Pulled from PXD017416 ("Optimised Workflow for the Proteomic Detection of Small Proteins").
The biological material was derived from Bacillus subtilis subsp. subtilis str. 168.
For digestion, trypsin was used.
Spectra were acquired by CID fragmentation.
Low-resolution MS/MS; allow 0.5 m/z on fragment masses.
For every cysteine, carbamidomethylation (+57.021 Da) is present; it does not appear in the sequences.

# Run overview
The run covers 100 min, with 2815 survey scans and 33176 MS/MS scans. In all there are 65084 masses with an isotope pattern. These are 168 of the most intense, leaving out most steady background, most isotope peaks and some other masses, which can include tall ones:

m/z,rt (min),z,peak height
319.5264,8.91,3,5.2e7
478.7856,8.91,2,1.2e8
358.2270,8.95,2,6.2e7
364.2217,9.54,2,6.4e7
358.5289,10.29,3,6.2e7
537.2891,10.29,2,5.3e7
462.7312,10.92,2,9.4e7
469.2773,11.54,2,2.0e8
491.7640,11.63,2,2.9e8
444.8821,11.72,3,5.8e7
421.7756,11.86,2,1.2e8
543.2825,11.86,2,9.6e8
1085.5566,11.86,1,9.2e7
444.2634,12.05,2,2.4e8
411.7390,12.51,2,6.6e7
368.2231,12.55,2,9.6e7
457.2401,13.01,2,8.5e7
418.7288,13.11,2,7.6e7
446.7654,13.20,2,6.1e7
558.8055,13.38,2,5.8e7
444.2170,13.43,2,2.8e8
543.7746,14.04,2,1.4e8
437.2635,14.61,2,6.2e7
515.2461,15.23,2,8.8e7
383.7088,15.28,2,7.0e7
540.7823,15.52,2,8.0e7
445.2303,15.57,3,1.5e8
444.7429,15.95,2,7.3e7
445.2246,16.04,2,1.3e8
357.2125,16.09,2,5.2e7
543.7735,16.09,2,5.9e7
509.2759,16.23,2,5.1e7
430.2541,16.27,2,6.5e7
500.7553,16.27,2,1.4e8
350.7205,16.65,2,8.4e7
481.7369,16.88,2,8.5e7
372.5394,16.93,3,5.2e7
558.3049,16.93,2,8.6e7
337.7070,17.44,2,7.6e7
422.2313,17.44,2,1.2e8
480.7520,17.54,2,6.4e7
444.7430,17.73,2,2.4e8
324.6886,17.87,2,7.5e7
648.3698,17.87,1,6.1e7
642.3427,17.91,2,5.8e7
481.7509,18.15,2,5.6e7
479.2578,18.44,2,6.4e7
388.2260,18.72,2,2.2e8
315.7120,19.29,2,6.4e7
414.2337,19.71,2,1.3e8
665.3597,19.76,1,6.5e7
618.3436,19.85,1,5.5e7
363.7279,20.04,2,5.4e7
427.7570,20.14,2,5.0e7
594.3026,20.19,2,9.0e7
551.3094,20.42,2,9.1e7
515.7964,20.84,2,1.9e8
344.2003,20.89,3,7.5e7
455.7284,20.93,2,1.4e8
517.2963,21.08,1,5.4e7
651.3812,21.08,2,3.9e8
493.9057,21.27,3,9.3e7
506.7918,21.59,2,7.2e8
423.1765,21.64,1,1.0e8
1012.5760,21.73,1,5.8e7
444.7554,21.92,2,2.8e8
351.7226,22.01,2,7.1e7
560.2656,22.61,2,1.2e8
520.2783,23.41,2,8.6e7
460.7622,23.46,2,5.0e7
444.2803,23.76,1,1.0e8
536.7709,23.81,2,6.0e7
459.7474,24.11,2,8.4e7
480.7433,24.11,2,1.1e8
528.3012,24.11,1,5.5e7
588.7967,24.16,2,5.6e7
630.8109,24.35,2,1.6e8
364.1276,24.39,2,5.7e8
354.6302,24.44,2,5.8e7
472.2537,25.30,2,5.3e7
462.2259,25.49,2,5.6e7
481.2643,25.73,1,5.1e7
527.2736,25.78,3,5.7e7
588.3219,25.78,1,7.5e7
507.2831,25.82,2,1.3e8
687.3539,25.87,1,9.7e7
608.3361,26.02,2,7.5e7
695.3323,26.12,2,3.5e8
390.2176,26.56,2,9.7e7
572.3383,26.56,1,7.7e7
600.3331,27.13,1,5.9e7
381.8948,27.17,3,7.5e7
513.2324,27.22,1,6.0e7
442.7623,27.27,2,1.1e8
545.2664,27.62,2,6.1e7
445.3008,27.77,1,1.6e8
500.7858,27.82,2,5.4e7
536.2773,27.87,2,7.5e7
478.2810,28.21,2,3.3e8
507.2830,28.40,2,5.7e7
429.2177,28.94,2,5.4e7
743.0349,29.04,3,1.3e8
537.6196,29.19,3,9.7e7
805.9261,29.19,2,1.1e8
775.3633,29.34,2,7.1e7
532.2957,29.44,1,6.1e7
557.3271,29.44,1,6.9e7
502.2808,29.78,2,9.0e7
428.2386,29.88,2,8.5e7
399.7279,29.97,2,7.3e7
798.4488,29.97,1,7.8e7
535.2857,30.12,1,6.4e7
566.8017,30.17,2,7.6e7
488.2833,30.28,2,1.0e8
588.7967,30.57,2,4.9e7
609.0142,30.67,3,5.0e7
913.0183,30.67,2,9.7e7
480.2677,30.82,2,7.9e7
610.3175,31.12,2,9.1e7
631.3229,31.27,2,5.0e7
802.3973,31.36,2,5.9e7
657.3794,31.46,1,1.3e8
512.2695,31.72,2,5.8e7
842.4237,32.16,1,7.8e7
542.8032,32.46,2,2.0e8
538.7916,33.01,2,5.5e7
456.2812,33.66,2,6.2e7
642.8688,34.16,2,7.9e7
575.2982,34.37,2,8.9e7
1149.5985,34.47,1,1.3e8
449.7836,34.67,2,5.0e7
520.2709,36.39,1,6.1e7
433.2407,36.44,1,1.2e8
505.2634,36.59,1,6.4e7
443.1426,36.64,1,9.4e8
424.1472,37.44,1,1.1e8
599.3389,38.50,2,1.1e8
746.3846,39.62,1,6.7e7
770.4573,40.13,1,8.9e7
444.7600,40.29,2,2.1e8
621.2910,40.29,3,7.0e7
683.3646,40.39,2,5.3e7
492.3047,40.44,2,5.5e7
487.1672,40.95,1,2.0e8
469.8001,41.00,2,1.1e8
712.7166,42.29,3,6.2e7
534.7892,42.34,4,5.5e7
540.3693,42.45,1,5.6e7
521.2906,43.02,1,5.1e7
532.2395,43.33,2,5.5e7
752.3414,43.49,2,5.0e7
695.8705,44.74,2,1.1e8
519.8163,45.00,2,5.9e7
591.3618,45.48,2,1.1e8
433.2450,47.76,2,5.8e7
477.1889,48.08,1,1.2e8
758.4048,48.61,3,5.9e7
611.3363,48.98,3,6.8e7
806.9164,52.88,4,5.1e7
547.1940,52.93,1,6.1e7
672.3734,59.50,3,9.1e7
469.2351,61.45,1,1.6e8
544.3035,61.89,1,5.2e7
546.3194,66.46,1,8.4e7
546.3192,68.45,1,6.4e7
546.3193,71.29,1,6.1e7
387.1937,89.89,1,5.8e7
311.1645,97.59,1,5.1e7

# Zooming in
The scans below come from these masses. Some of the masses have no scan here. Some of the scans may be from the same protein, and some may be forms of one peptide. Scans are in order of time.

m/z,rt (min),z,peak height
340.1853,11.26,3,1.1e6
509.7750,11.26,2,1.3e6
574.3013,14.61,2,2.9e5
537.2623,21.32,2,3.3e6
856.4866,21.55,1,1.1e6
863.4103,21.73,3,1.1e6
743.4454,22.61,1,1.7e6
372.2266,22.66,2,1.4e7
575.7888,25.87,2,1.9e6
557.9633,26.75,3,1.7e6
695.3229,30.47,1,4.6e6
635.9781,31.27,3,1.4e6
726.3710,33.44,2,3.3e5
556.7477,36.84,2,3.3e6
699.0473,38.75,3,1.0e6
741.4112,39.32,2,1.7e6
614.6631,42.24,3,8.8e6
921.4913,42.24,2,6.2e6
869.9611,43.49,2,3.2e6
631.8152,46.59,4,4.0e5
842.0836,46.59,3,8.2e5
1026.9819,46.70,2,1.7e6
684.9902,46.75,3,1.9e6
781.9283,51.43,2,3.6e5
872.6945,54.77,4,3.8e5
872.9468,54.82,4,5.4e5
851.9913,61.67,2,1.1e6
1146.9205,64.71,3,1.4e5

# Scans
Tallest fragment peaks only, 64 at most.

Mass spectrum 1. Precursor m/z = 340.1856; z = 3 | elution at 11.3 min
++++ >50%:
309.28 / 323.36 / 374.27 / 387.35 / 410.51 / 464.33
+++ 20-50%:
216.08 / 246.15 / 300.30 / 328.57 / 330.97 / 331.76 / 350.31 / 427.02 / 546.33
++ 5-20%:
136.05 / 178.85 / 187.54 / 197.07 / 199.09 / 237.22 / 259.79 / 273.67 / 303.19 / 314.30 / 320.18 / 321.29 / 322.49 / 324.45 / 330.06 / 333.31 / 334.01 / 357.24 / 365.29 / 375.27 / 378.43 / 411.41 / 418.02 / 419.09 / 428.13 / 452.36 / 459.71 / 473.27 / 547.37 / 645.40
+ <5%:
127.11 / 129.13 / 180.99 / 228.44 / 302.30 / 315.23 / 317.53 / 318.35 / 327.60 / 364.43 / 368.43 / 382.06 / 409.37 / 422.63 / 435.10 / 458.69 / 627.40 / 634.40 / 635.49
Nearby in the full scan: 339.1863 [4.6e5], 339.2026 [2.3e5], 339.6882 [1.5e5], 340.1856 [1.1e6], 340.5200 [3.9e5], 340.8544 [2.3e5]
Ranked matches: {"YRPEVQAR": 0.90}
Peak identities: 374.27: y3, 323.36: b5(2+), 387.35: b6(2+), 246.15: y2, 546.33: b4, 350.31: y6(2+), 378.43: b6-H2O(2+), 273.67: b4(2+), 645.40: b5, 357.24: y3-NH3, 320.18: b2, 375.27: y3 iso1, 314.30: b5-H2O(2+), 237.22: y4(2+), 136.05: imm(Y), 303.19: b2-NH3, 473.27: y4, 547.37: b4 iso1, 627.40: b5-H2O

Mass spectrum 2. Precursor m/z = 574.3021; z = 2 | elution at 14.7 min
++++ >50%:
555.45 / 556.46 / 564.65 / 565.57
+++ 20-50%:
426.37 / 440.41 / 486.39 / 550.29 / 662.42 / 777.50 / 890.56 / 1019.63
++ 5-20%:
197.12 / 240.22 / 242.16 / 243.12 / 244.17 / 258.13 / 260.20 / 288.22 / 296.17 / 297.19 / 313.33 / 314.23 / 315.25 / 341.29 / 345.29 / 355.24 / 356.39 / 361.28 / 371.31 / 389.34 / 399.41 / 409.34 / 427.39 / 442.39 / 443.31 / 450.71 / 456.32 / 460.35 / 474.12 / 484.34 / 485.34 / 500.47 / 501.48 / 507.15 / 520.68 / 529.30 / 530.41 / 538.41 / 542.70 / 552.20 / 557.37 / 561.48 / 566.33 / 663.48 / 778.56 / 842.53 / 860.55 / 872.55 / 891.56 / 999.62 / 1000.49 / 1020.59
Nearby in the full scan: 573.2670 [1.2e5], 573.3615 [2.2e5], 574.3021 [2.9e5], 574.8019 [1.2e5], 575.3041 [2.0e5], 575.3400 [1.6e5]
Ranked matches: {"KEIDTGSELR": 0.99}
Peak identities: 565.57: parent-H2O(2+), 890.56: y8, 1019.63: y9, 662.42: y6, 777.50: y7, 486.39: b4, 860.55: b8, 240.22: b2-H2O, 371.31: b3, 288.22: y2, 1020.59: y9 iso1, 561.48: y5, 891.56: y8 iso1, 842.53: b8-H2O, 663.48: y6 iso1, 778.56: y7 iso1, 872.55: y8-H2O, 389.34: y7(2+), 399.41: y3-H2O, 258.13: b2

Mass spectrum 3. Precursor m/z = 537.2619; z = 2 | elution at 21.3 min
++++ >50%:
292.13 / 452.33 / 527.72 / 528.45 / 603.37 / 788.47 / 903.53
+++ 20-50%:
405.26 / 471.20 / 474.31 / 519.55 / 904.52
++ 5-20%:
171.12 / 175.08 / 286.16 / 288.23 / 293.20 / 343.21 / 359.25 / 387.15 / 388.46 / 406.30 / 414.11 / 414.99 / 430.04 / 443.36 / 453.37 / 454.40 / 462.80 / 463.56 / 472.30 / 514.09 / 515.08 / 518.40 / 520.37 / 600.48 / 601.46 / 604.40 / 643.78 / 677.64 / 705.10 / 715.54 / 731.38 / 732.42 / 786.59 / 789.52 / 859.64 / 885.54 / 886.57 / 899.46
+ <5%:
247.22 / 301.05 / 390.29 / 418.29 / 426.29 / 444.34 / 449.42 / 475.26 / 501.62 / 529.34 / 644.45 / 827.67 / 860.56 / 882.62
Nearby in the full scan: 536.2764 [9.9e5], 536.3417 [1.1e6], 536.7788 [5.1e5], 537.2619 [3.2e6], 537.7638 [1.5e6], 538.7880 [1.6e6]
Ranked matches: {"GIDGQEDALR": 0.99}
Peak identities: 903.53: y8, 528.45: parent-H2O(2+), 603.37: y5, 788.47: y7, 452.33: y8(2+), 474.31: y4, 471.20: b5, 904.52: y8 iso1, 731.38: y6, 899.46: b9, 789.52: y7 iso1, 443.36: y8-H2O(2+) or a5, 286.16: b3, 359.25: y3, 604.40: y5 iso1, 288.23: y2, 171.12: b2, 175.08: y1, 472.30: b5 iso1, 885.54: y8-H2O, 343.21: b4, 732.42: y6 iso1, 475.26: y4 iso1

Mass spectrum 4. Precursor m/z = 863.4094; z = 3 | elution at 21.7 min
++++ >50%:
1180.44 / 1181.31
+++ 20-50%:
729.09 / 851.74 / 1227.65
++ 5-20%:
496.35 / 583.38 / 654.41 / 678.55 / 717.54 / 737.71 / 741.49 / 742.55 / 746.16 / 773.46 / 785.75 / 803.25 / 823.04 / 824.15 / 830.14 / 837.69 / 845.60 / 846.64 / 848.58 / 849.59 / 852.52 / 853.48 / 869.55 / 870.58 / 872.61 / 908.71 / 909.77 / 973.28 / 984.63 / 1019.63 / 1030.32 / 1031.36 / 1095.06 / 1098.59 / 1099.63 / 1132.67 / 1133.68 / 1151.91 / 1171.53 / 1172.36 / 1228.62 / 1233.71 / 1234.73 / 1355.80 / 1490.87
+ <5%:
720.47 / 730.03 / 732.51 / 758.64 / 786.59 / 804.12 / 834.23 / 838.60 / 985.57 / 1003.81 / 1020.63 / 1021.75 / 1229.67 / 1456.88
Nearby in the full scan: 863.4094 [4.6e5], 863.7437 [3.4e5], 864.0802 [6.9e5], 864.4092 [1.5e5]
Ranked matches: {"TKGNENEVFLTKENDQSASYSAR": 0.99}
Peak identities: 1180.44: y21(2+), 851.74: b15-H2O(2+), 1227.65: y11, 729.09: y13(2+), 1098.59: y10, 1172.36: b21(2+), 741.49: y7, 908.71: y16(2+), 830.14: y22(3+), 678.55: y12(2+), 1030.32: y18(2+), 1228.62: y11 iso1, 1233.71: b11, 984.63: y9, 583.38: y5, 746.16: b13(2+), 1099.63: y10 iso1, 785.75: y14(2+), 654.41: y6, 869.55: y8, 742.55: y7 iso1, 1132.67: b10, 1151.91: y20(2+), 803.25: b14(2+), 1019.63: b9, 973.28: y17(2+), 1234.73: b11 iso1, 872.61: b8, 1133.68: b10 iso1, 1490.87: b13, 773.46: b7, 496.35: y4, 1355.80: y12, 870.58: y8 iso1, 1456.88: y13, 1003.81: b18(2+), 985.57: y9 iso1, 1020.63: b9 iso1

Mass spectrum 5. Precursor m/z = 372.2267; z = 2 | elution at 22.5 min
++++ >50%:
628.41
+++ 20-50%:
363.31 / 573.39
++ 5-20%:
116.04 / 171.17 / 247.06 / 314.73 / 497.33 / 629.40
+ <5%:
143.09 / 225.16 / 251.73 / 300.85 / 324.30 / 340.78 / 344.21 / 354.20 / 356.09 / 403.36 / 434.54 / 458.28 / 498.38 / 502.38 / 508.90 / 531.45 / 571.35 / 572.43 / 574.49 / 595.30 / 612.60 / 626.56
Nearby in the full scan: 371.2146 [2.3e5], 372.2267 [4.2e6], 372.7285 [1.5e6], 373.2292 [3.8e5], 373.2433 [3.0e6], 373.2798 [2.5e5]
Ranked matches: {"AVKVVMP": 0.90}
Peak identities: 628.41: b6, 363.31: parent-H2O(2+), 573.39: y5, 116.04: y1, 497.33: b5, 629.40: b6 iso1, 247.06: y2, 314.73: b6(2+), 171.17: b2, 143.09: a2, 574.49: y5 iso1, 498.38: b5 iso1

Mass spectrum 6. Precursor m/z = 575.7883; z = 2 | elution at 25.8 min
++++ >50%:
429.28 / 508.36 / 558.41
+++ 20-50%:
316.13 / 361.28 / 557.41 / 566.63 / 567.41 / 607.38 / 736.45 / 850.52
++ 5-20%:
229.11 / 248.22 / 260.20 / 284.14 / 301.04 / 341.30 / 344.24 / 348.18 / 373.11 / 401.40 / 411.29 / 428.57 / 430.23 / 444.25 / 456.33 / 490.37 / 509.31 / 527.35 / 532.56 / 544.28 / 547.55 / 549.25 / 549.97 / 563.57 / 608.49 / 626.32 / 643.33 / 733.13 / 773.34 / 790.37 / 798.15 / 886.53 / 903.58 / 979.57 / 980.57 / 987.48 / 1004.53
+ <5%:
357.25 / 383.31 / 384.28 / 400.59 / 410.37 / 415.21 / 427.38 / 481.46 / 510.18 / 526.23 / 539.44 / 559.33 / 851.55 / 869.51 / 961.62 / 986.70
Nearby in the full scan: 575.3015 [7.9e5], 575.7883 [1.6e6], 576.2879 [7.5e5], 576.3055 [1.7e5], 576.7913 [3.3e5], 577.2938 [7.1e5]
Ranked matches: {"GNENEVFLTK": 0.99}
Peak identities: 508.36: y4, 566.63: parent-H2O(2+), 607.38: y5, 850.52: y7, 361.28: y3, 736.45: y6, 248.22: y2, 979.57: y8, 626.32: b6-NH3, 643.33: b6, 886.53: b8-NH3, 773.34: b7-NH3, 1004.53: b9, 903.58: b8, 509.31: y4 iso1, 544.28: b5, 608.49: y5 iso1, 490.37: y4-H2O or y8(2+), 987.48: b9-NH3, 344.24: y3-NH3, 301.04: b3, 790.37: b7, 284.14: b3-NH3, 980.57: y8 iso1, 851.55: y7 iso1, 526.23: b5-H2O, 961.62: y8-H2O, 415.21: b4

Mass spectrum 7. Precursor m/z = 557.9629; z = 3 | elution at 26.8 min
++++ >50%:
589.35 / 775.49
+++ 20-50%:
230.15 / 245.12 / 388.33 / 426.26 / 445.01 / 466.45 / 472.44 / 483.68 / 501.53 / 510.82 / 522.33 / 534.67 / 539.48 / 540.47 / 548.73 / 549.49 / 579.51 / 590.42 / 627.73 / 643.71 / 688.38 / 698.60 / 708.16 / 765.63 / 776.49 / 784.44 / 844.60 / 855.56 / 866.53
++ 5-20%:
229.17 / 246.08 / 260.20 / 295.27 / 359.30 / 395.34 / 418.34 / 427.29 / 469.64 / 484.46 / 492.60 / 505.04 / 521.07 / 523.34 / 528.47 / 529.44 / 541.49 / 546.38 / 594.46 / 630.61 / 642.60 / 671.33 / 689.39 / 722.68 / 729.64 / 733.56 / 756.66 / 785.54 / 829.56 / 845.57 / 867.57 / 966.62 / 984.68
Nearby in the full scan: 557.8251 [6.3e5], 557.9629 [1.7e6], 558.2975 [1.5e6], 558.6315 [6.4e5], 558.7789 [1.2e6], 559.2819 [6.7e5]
Ranked matches: {"AADEKGVLLSVYHNR": 0.99}
Peak identities: 589.35: y4, 775.49: y6, 426.26: y3, 765.63: y13(2+), 510.82: y13(3+), 784.44: b8, 388.33: y6(2+), 534.67: y14(3+), 688.38: y5, 230.15: a3, 579.51: y10(2+), 501.53: y8(2+), 445.01: y7(2+), 590.42: y4 iso1, 708.16: y12(2+), 776.49: y6 iso1, 427.29: y3 iso1, 689.39: y5 iso1, 671.33: b7, 785.54: b8 iso1

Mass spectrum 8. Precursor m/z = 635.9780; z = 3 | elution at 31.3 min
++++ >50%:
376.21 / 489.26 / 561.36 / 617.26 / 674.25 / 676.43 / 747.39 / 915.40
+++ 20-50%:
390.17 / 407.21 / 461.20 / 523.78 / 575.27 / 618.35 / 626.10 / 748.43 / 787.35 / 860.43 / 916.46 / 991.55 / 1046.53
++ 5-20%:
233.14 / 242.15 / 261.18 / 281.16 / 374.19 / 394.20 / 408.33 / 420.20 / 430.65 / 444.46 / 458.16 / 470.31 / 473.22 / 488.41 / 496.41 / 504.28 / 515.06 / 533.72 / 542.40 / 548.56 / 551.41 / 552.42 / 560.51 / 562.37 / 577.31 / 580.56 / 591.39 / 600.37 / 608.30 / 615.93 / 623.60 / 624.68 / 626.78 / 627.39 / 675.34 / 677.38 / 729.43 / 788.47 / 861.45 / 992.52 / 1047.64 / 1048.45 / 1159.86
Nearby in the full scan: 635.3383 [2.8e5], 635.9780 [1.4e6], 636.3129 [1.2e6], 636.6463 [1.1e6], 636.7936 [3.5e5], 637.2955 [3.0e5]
Ranked matches: {"RECEVLQMLADGKSNR": 0.99}
Peak identities: 747.39: y7, 676.43: y6, 915.40: b7, 674.25: b5, 376.21: y3, 561.36: y5, 617.26: y11(2+), 860.43: y8, 1046.53: b8, 787.35: b6, 748.43: y7 iso1, 523.78: b8(2+), 575.27: b4, 991.55: y9, 916.46: b7 iso1, 1047.64: b8 iso1, 677.38: y6 iso1, 374.19: y7(2+) or y10(3+), 861.45: y8 iso1, 551.41: y10-H2O(2+), 496.41: y9(2+), 992.52: y9 iso1, 430.65: y8(2+), 675.34: b5 iso1, 504.28: y4, 562.37: y5 iso1, 281.16: y5(2+), 788.47: b6 iso1, 560.51: y10(2+), 458.16: b7(2+), 580.56: b9(2+), 615.93: b10(2+), 394.20: b6(2+)

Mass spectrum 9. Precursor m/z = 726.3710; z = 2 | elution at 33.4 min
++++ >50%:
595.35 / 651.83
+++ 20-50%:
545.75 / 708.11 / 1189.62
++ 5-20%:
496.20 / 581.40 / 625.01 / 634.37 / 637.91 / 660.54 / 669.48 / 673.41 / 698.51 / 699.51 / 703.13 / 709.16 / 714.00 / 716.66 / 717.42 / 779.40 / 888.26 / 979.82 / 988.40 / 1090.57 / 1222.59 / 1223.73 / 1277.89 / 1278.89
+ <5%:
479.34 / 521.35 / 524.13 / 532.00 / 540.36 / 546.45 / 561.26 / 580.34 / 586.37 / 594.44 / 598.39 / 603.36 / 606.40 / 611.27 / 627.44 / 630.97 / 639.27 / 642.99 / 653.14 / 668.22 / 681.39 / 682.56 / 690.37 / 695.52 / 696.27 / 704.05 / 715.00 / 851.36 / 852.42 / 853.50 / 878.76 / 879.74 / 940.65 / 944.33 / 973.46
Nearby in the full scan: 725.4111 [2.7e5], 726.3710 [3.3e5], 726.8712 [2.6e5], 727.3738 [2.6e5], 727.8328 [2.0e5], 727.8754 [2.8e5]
Ranked matches: {"IVEHYHPDVVIM": 0.99}
Peak identities: 595.35: b10(2+), 651.83: b11(2+), 545.75: b9(2+), 1189.62: b10, 779.40: b6, 1090.57: b9, 673.41: y6, 479.34: b4

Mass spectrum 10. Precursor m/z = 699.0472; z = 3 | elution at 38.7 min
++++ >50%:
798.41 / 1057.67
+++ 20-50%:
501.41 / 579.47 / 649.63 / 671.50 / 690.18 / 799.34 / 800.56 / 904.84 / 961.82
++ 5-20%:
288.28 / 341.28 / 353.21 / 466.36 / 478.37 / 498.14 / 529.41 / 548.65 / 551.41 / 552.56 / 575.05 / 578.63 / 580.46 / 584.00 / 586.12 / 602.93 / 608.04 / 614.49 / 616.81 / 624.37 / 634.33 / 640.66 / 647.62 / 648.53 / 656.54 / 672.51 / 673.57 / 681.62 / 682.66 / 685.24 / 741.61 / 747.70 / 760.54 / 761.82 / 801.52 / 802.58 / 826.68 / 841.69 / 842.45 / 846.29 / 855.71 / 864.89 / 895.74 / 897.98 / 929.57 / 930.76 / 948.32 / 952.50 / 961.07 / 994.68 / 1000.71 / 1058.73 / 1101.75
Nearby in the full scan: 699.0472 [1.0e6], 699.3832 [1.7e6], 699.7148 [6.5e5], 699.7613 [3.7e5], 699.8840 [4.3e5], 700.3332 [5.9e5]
Ranked matches: {"SIREGAALPVTAEEGINVIR": 0.90}
Peak identities: 798.41: b16(2+) or b8, 904.84: b18(2+), 671.50: y6, 649.63: y12(2+), 501.41: y4, 800.56: y7, 929.57: y8, 551.41: y10(2+), 584.00: b12(2+), 648.53: b13(2+), 741.61: y14(2+) or b15(2+), 575.05: b12-H2O(2+), 288.28: y2, 895.74: b18-H2O(2+) or b9, 614.49: y5, 930.76: y8 iso1, 1101.75: y10, 961.07: b19(2+), 672.51: y6 iso1, 948.32: y18(2+), 1000.71: y9, 994.68: b10, 801.52: y7 iso1, 498.14: b10(2+), 548.65: b11(2+)

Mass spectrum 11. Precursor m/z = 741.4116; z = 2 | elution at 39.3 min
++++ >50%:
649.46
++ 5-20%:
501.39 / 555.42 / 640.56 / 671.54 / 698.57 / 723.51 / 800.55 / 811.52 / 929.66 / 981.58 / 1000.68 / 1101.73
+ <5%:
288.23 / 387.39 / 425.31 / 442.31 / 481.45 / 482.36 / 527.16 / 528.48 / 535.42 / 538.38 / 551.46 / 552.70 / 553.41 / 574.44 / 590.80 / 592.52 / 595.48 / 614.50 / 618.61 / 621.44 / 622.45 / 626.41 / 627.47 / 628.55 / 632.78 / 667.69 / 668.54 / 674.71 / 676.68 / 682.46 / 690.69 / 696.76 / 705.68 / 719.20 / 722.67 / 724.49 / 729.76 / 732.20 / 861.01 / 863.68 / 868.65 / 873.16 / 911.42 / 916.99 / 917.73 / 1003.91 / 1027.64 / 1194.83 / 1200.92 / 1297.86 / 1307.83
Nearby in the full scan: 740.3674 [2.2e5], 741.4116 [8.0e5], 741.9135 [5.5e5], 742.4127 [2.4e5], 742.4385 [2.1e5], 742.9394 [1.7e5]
Compared with scan 10, the neutral mass is about 613.31 Da lighter. The peaks in common include that scan's y4, y5, y6, y7, y8, y9, y10 and y12(2+).
Ranked matches: {"ALPVTAEEGINVIR": 0.99}
Peak identities: 649.46: y12(2+), 929.66: y8, 501.39: y4, 671.54: y6, 1101.73: y10, 640.56: y12-H2O(2+), 1000.68: y9, 981.58: b10, 800.55: y7, 811.52: b8, 1194.83: b12, 1307.83: b13, 682.46: b7, 482.36: b5, 1297.86: y12, 553.41: b6, 288.23: y2, 614.50: y5, 387.39: y3

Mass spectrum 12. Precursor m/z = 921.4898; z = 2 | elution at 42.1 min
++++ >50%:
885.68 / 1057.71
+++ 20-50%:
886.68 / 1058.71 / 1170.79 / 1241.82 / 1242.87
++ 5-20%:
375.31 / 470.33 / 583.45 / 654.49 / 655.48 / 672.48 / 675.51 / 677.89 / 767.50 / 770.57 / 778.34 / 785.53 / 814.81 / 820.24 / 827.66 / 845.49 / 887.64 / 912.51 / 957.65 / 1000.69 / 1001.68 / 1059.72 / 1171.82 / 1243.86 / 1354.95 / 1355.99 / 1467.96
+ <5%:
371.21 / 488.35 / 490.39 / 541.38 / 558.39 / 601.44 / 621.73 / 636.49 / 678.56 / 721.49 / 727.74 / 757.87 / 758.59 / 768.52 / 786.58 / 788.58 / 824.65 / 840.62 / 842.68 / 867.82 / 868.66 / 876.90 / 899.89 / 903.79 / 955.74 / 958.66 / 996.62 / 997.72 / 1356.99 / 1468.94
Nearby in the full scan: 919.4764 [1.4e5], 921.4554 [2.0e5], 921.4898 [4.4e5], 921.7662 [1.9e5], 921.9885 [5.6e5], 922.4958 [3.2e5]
Ranked matches: {"TGETVIAIGDPLGKDLSR": 0.90}
Peak identities: 885.68: y8, 1057.71: y10, 886.68: y8 iso1, 1241.82: y12, 1058.71: y10 iso1, 1170.79: y11, 1242.87: y12 iso1, 1354.95: y13, 654.49: b7-H2O, 1171.82: y11 iso1, 1355.99: y13 iso1, 767.50: b8-H2O, 1000.69: y9, 470.33: b5-H2O, 675.51: y6, 672.48: b7, 785.53: b8, 770.57: y7-H2O, 1467.96: b15, 375.31: y3, 583.45: b6-H2O, 957.65: b10, 1468.94: b15 iso1, 824.65: b9-H2O, 727.74: y14(2+), 488.35: b5, 788.58: y7, 490.39: y4, 786.58: b8 iso1, 371.21: b4-H2O, 958.66: b10 iso1

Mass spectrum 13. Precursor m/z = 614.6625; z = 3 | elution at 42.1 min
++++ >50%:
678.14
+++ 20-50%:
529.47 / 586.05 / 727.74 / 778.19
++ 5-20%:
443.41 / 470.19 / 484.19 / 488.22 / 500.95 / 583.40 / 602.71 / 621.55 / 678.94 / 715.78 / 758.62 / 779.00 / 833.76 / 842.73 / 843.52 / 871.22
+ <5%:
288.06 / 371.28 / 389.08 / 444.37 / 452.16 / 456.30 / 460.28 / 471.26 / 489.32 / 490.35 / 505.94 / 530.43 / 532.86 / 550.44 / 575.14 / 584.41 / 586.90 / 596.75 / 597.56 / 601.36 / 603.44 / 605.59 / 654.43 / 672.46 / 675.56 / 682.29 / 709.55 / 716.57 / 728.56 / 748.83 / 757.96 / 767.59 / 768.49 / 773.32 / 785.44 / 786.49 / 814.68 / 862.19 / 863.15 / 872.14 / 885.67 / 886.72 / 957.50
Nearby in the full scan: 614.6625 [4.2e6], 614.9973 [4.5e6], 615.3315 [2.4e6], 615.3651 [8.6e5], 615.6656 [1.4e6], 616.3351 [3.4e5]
Same neutral mass as scan 12, at another charge and at about the same time. Recurring here: scan 12's b5, b7, b8, y6, y8 and y14(2+).
Ranked matches: {"TGETVIAIGDPLGKDLSR": 0.90}
Peak identities: 678.14: y13(2+), 778.19: y15(2+), 529.47: y10(2+), 586.05: y11(2+), 727.74: y14(2+), 443.41: y8(2+), 842.73: y16(2+), 470.19: b5-H2O or b10-H2O(2+), 488.22: b5, 621.55: y12(2+), 871.22: y17(2+), 583.40: b6-H2O, 500.95: y9(2+), 371.28: b4-H2O, 785.44: b8, 885.67: y8, 654.43: b7-H2O, 288.06: b3, 672.46: b7, 389.08: b4, 675.56: y6, 584.41: b6-H2O iso1, 786.49: b8 iso1, 886.72: y8 iso1, 489.32: b5 iso1

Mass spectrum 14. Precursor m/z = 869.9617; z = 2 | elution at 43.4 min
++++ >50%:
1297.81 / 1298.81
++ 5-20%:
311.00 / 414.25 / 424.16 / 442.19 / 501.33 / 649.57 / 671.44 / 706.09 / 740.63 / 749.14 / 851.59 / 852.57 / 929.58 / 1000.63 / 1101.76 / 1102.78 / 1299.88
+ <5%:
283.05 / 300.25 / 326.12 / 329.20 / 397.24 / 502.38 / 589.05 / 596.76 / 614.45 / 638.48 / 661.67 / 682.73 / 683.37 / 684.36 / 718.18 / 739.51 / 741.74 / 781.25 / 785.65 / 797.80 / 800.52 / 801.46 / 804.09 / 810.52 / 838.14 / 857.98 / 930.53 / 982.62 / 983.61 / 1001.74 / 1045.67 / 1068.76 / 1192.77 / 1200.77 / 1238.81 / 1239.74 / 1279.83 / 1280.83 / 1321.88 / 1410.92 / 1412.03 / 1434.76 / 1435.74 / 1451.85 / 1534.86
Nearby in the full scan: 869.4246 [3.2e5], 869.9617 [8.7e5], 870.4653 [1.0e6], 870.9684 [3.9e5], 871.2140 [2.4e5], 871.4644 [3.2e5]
Compared with scan 11, this peptide measures about 257.10 Da heavier. The peaks in common include that scan's y5, y6, y7, y8, y9, y10, y12 and y12(2+). Shifted by that mass: scan 11's b5 to 739.51 (b8 here), b6 to 810.52 (b9 here), b10 to 1238.81 (b13 here), b12 to 1451.85 (b15 here).
Ranked matches: {"EGAALPVTAEEGINVIR": 0.99}
Peak identities: 1297.81: y12, 1298.81: y12 iso1, 649.57: y12(2+), 1101.76: y10, 442.19: b5, 929.58: y8, 1000.63: y9, 706.09: y13(2+), 501.33: y4, 671.44: y6, 1102.78: y10 iso1, 414.25: a5, 424.16: b5-H2O, 983.61: y9-NH3, 930.53: y8 iso1, 800.52: y7, 1238.81: b13, 739.51: b8, 638.48: b7, 1001.74: y9 iso1, 982.62: y9-H2O, 1410.92: y13, 1279.83: y12-H2O, 810.52: b9, 329.20: b4, 1239.74: b13 iso1, 614.45: y5, 1200.77: y11, 1434.76: b15-NH3, 801.46: y7 iso1, 1435.74: b15-NH3 iso1, 1451.85: b15, 502.38: y4 iso1

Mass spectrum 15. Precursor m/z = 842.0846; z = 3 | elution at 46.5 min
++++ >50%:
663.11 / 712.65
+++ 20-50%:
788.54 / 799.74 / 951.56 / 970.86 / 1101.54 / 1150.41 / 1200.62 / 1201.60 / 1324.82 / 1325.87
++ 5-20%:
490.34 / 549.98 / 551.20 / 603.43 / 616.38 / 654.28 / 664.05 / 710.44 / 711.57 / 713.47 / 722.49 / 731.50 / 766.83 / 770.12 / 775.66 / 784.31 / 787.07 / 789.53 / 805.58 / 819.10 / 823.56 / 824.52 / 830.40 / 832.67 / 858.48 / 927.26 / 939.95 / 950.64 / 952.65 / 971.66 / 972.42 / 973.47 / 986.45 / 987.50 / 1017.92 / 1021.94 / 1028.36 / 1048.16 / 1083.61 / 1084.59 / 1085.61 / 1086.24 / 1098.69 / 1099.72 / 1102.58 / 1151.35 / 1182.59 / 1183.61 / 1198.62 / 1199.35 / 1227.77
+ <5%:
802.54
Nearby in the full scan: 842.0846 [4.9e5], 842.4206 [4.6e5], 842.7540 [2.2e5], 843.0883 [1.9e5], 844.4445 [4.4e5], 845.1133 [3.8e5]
Ranked matches: {"KPEDDSWGADVPEFYGKLTTIR": 0.99}
Peak identities: 663.11: y11(2+), 712.65: y12(2+), 1324.82: y11, 1200.62: b11, 1101.54: b10, 788.54: y7, 1325.87: y11 iso1, 799.74: y21(3+), 970.86: y17(2+), 1150.41: y20(2+), 1201.60: b11 iso1, 951.56: y8, 603.43: y5, 549.98: y9(2+), 1102.58: b10 iso1, 1098.69: y9, 1028.36: y18(2+), 770.12: y13(2+), 789.53: y7 iso1, 490.34: y4, 830.40: a7, 858.48: b7, 952.65: y8 iso1, 1099.72: y9 iso1, 1085.61: y19(2+), 1182.59: b11-H2O, 805.58: y14(2+), 731.50: y6, 1198.62: y21(2+), 654.28: b6-H2O, 1227.77: y10, 986.45: b9, 927.26: y16(2+), 1183.61: b11-H2O iso1

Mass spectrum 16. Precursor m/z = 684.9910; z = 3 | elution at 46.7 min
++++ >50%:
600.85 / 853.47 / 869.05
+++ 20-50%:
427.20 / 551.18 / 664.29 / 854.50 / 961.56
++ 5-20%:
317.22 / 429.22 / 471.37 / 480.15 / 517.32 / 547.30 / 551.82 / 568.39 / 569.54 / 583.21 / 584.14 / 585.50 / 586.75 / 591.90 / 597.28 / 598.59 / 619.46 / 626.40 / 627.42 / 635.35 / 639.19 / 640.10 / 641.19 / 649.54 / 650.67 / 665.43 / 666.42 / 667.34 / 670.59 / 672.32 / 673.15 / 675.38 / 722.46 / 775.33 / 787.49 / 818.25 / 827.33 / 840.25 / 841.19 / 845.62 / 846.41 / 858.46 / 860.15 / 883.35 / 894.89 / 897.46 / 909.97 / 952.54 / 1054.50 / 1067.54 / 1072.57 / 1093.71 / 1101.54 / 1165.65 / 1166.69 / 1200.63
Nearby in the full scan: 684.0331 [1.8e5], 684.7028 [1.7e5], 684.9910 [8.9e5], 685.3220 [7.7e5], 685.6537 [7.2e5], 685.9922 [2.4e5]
Against scan 15, the neutral mass is about 471.28 Da lighter. The peaks in common include scan 15's b7, b10 and b11. Moved by the same mass, divided by the ion's charge: that scan's y7 to 317.22 (y3 here), y9 to 627.42 (y5 here), y11 to 853.47 (y7 here), y11(2+) to 427.20 (y7(2+) here).
Ranked matches: {"KPEDDSWGADVPEFYGKL": 0.99}
Peak identities: 853.47: y7, 600.85: b11(2+), 869.05: b15(2+), 961.56: b17(2+), 427.20: y7(2+), 551.18: b10(2+), 854.50: y7 iso1, 591.90: b11-H2O(2+), 787.49: b14(2+), 627.42: y5, 1200.63: b11, 897.46: b8-H2O or b16(2+), 858.46: b7, 1101.54: b10, 649.54: b12(2+), 860.15: b15-H2O(2+), 317.22: y3, 568.39: b5-NH3, 1067.54: y9, 598.59: y11(2+), 672.32: b6

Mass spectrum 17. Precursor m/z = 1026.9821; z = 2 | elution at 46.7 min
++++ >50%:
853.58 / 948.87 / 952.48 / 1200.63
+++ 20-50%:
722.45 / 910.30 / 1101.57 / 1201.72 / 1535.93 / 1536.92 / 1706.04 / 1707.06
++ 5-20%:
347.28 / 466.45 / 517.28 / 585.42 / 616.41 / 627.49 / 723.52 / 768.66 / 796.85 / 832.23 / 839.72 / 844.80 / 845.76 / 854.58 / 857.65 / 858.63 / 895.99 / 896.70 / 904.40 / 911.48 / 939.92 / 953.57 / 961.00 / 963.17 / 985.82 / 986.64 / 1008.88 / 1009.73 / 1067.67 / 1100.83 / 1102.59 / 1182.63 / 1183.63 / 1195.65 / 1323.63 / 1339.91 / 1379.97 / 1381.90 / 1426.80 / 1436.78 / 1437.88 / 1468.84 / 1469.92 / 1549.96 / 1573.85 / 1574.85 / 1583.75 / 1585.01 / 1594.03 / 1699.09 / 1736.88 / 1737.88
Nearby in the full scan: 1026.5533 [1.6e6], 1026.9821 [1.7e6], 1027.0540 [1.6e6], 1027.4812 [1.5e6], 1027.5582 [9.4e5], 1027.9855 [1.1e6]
Same neutral mass as scan 16, in a different charge state and at about the same time. Recurring here: that scan's b7, b10, b11, y5, y7 and y9.
Ranked matches: {"KPEDDSWGADVPEFYGKL": 0.99}
Peak identities: 853.58: y7, 1200.63: b11, 952.48: y8, 1101.57: b10, 1201.72: b11 iso1, 854.58: y7 iso1, 1195.65: y11, 1182.63: b11-H2O, 1468.84: y13, 1573.85: b14, 953.57: y8 iso1, 1102.59: b10 iso1, 1067.67: y9, 963.17: y17(2+), 986.64: b9, 1426.80: b13, 1736.88: b15, 1737.88: b15 iso1, 1469.92: y13 iso1, 858.63: b7, 1574.85: b14 iso1, 585.42: b5, 1583.75: y14, 627.49: y5, 1381.90: y12

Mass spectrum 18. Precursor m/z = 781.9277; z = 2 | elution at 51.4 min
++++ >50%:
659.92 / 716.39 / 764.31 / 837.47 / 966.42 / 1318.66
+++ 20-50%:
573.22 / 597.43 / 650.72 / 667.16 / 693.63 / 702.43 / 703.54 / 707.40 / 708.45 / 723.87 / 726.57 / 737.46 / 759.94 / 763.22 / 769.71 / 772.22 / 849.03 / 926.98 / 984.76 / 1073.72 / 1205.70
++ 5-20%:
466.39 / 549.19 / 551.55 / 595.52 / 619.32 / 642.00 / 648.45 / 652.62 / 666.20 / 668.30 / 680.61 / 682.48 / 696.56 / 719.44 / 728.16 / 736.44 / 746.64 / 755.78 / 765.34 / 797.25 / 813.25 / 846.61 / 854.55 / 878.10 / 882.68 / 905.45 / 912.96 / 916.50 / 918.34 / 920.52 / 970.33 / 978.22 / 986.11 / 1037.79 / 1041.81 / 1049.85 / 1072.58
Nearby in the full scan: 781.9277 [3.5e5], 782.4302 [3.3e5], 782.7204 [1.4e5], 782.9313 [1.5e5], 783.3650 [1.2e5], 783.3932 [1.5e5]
Ranked matches: {"AMKTYLEEPAALIL": 0.95}
Peak identities: 716.39: b13(2+), 659.92: b12(2+), 1318.66: b12, 966.42: b8, 837.47: b7, 597.43: y6, 726.57: y7, 1205.70: b11, 595.52: b5, 746.64: y13(2+)

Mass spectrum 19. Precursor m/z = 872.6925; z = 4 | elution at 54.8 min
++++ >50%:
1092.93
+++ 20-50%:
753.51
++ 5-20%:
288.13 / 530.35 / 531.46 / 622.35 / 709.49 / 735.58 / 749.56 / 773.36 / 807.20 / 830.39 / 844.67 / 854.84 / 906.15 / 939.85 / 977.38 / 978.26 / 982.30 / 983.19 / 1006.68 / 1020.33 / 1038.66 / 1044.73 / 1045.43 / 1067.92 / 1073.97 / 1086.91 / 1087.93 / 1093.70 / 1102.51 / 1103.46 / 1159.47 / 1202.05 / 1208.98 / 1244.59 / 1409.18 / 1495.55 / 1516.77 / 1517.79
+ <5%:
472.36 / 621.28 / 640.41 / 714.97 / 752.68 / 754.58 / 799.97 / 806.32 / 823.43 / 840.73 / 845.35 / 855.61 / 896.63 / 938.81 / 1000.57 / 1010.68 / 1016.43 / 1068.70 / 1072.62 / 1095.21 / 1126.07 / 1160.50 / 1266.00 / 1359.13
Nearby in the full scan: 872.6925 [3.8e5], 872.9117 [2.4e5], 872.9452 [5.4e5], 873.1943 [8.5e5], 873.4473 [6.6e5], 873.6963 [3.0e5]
Ranked matches: {"LVGSDSLTDLAVLQISDDHVTKVANFGDSSDLR": 0.99}
Peak identities: 1092.93: y31(3+), 939.85: y26(3+), 1159.47: y21(2+), 982.30: y18(2+), 735.58: y20(3+), 1038.66: y19(2+), 1073.97: y30(3+), 1044.73: y29(3+), 1208.98: y22(2+), 1102.51: y20(2+), 288.13: y2, 807.20: b16(2+), 773.36: b8, 823.43: y15(2+), 1072.62: b11

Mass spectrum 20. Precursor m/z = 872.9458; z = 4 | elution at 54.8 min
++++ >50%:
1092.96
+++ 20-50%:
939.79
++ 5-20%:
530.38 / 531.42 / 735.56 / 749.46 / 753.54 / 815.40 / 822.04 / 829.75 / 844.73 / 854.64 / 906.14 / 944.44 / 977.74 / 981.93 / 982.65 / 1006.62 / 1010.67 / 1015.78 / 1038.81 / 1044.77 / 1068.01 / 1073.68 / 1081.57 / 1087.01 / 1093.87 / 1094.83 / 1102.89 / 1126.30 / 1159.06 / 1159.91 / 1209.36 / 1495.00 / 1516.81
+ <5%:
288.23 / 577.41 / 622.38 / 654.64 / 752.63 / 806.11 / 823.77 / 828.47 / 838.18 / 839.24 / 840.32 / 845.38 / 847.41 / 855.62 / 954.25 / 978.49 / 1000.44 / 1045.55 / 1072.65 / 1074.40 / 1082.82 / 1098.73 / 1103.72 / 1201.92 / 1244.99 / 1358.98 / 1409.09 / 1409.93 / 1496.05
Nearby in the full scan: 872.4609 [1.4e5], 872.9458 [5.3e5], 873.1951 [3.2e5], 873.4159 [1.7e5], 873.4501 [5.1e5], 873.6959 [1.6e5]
Ranked matches: {"LVGSDSLTDLAVLQISDDHVTKVANFGDSSDLR as its M+1 isotope": 0.85, "LVGSDSLTDLAVLQ(+0.98)ISDDHVTKVANFGDSSDLR": 0.10}
Either deamidation, or the instrument picked a heavier isotope.
Peak identities (first sequence): 1092.96: y31(3+), 939.79: y26(3+), 1006.62: y28(3+), 1044.77: y29(3+), 1038.81: y19(2+) or y29-H2O(3+), 1159.06: y21(2+), 906.14: y25(3+), 735.56: y20(3+), 1073.68: y30(3+), 749.46: y7, 288.23: y2, 1072.65: b11, 577.41: y5

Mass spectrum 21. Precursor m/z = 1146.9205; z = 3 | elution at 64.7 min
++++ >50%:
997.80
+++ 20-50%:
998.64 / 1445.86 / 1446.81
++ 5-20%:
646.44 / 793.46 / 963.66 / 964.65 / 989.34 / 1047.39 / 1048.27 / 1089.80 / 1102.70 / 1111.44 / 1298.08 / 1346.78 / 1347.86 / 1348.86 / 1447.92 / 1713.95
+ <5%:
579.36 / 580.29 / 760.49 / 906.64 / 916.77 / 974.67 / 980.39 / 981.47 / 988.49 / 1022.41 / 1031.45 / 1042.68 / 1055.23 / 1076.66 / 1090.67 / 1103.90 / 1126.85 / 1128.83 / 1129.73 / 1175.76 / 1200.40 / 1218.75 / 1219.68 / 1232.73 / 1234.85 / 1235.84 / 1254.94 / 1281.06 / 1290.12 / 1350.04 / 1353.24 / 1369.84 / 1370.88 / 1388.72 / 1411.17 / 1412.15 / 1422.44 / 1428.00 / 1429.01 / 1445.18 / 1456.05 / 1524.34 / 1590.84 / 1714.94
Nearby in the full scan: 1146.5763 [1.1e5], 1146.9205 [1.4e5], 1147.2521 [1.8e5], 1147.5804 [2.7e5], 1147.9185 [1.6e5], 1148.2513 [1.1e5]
Ranked matches: {"PYIGVSMLDLEQVPQNYQEGTLGLFGSQLNK": 0.90}
Peak identities: 997.80: y18(2+), 1445.86: b13, 1446.81: b13 iso1, 1047.39: y19(2+), 963.66: y9, 989.34: y18-NH3(2+), 793.46: y7, 1089.80: b10, 646.44: y6, 964.65: y9 iso1, 974.67: b17(2+), 1234.85: y12, 1235.84: y12 iso1, 1218.75: b11, 1090.67: b10 iso1, 1076.66: y10, 906.64: y8, 1175.76: y21(2+)

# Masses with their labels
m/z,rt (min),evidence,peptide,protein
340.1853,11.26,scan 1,YRPEVQAR,iolW
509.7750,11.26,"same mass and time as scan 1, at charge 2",YRPEVQAR,iolW
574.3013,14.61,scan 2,KEIDTGSELR,htrA
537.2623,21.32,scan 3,GIDGQEDALR,iolW
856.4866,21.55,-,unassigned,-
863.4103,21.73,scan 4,TKGNENEVFLTKENDQSASYSAR,htrA
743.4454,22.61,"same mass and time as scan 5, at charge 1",AVKVVMP,acoC
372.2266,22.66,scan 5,AVKVVMP,acoC
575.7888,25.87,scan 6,GNENEVFLTK,htrA
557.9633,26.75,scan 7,AADEKGVLLSVYHNR,iolW
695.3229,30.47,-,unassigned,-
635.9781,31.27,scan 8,RECEVLQMLADGKSNR,degU
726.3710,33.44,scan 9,IVEHYHPDVVIM,degU
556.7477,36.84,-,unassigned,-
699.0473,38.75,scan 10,SIREGAALPVTAEEGINVIR,iolW
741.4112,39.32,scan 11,ALPVTAEEGINVIR,iolW
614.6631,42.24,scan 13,TGETVIAIGDPLGKDLSR,htrA
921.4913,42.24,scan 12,TGETVIAIGDPLGKDLSR,htrA
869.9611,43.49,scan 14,EGAALPVTAEEGINVIR,iolW
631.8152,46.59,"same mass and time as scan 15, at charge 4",KPEDDSWGADVPEFYGKLTTIR,iolW
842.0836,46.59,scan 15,KPEDDSWGADVPEFYGKLTTIR,iolW
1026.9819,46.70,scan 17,KPEDDSWGADVPEFYGKL,iolW
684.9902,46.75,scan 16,KPEDDSWGADVPEFYGKL,iolW
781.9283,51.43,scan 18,AMKTYLEEPAALIL,acoC
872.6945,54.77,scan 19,LVGSDSLTDLAVLQISDDHVTKVANFGDSSDLR,htrA
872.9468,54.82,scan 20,LVGSDSLTDLAVLQISDDHVTKVANFGDSSDLR as its M+1 isotope,htrA
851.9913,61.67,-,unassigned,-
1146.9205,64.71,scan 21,PYIGVSMLDLEQVPQNYQEGTLGLFGSQLNK,htrA

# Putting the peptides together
- Scans 1, 3, 7, 10, 11, 14, 15, 16 and 17: 8 peptides of scyllo-inositol 2-dehydrogenase (NADP(+)) IolW (iolW, O32223). These scans cover residues 119-133, 164-171, 260-269, 273-294 and 320-339 of its 358 residues.
- Scans 2, 4, 6, 12, 13, 19, 20 and 21: 6 peptides of Serine protease Do-like HtrA (htrA, O34358). These scans cover residues 10-32, 201-251, 342-372 and 402-411 of its 449 residues.
- Scans 5 and 18: 2 peptides of Dihydrolipoyllysine-residue acetyltransferase component of acetoin cleaving system (acoC, O31550). These scans cover residues 2-8 and 385-398 of its 398 residues.
- Scans 8 and 9: 2 peptides of Transcriptional regulatory protein DegU (degU, P13800). These scans cover residues 44-55 and 169-184 of its 229 residues.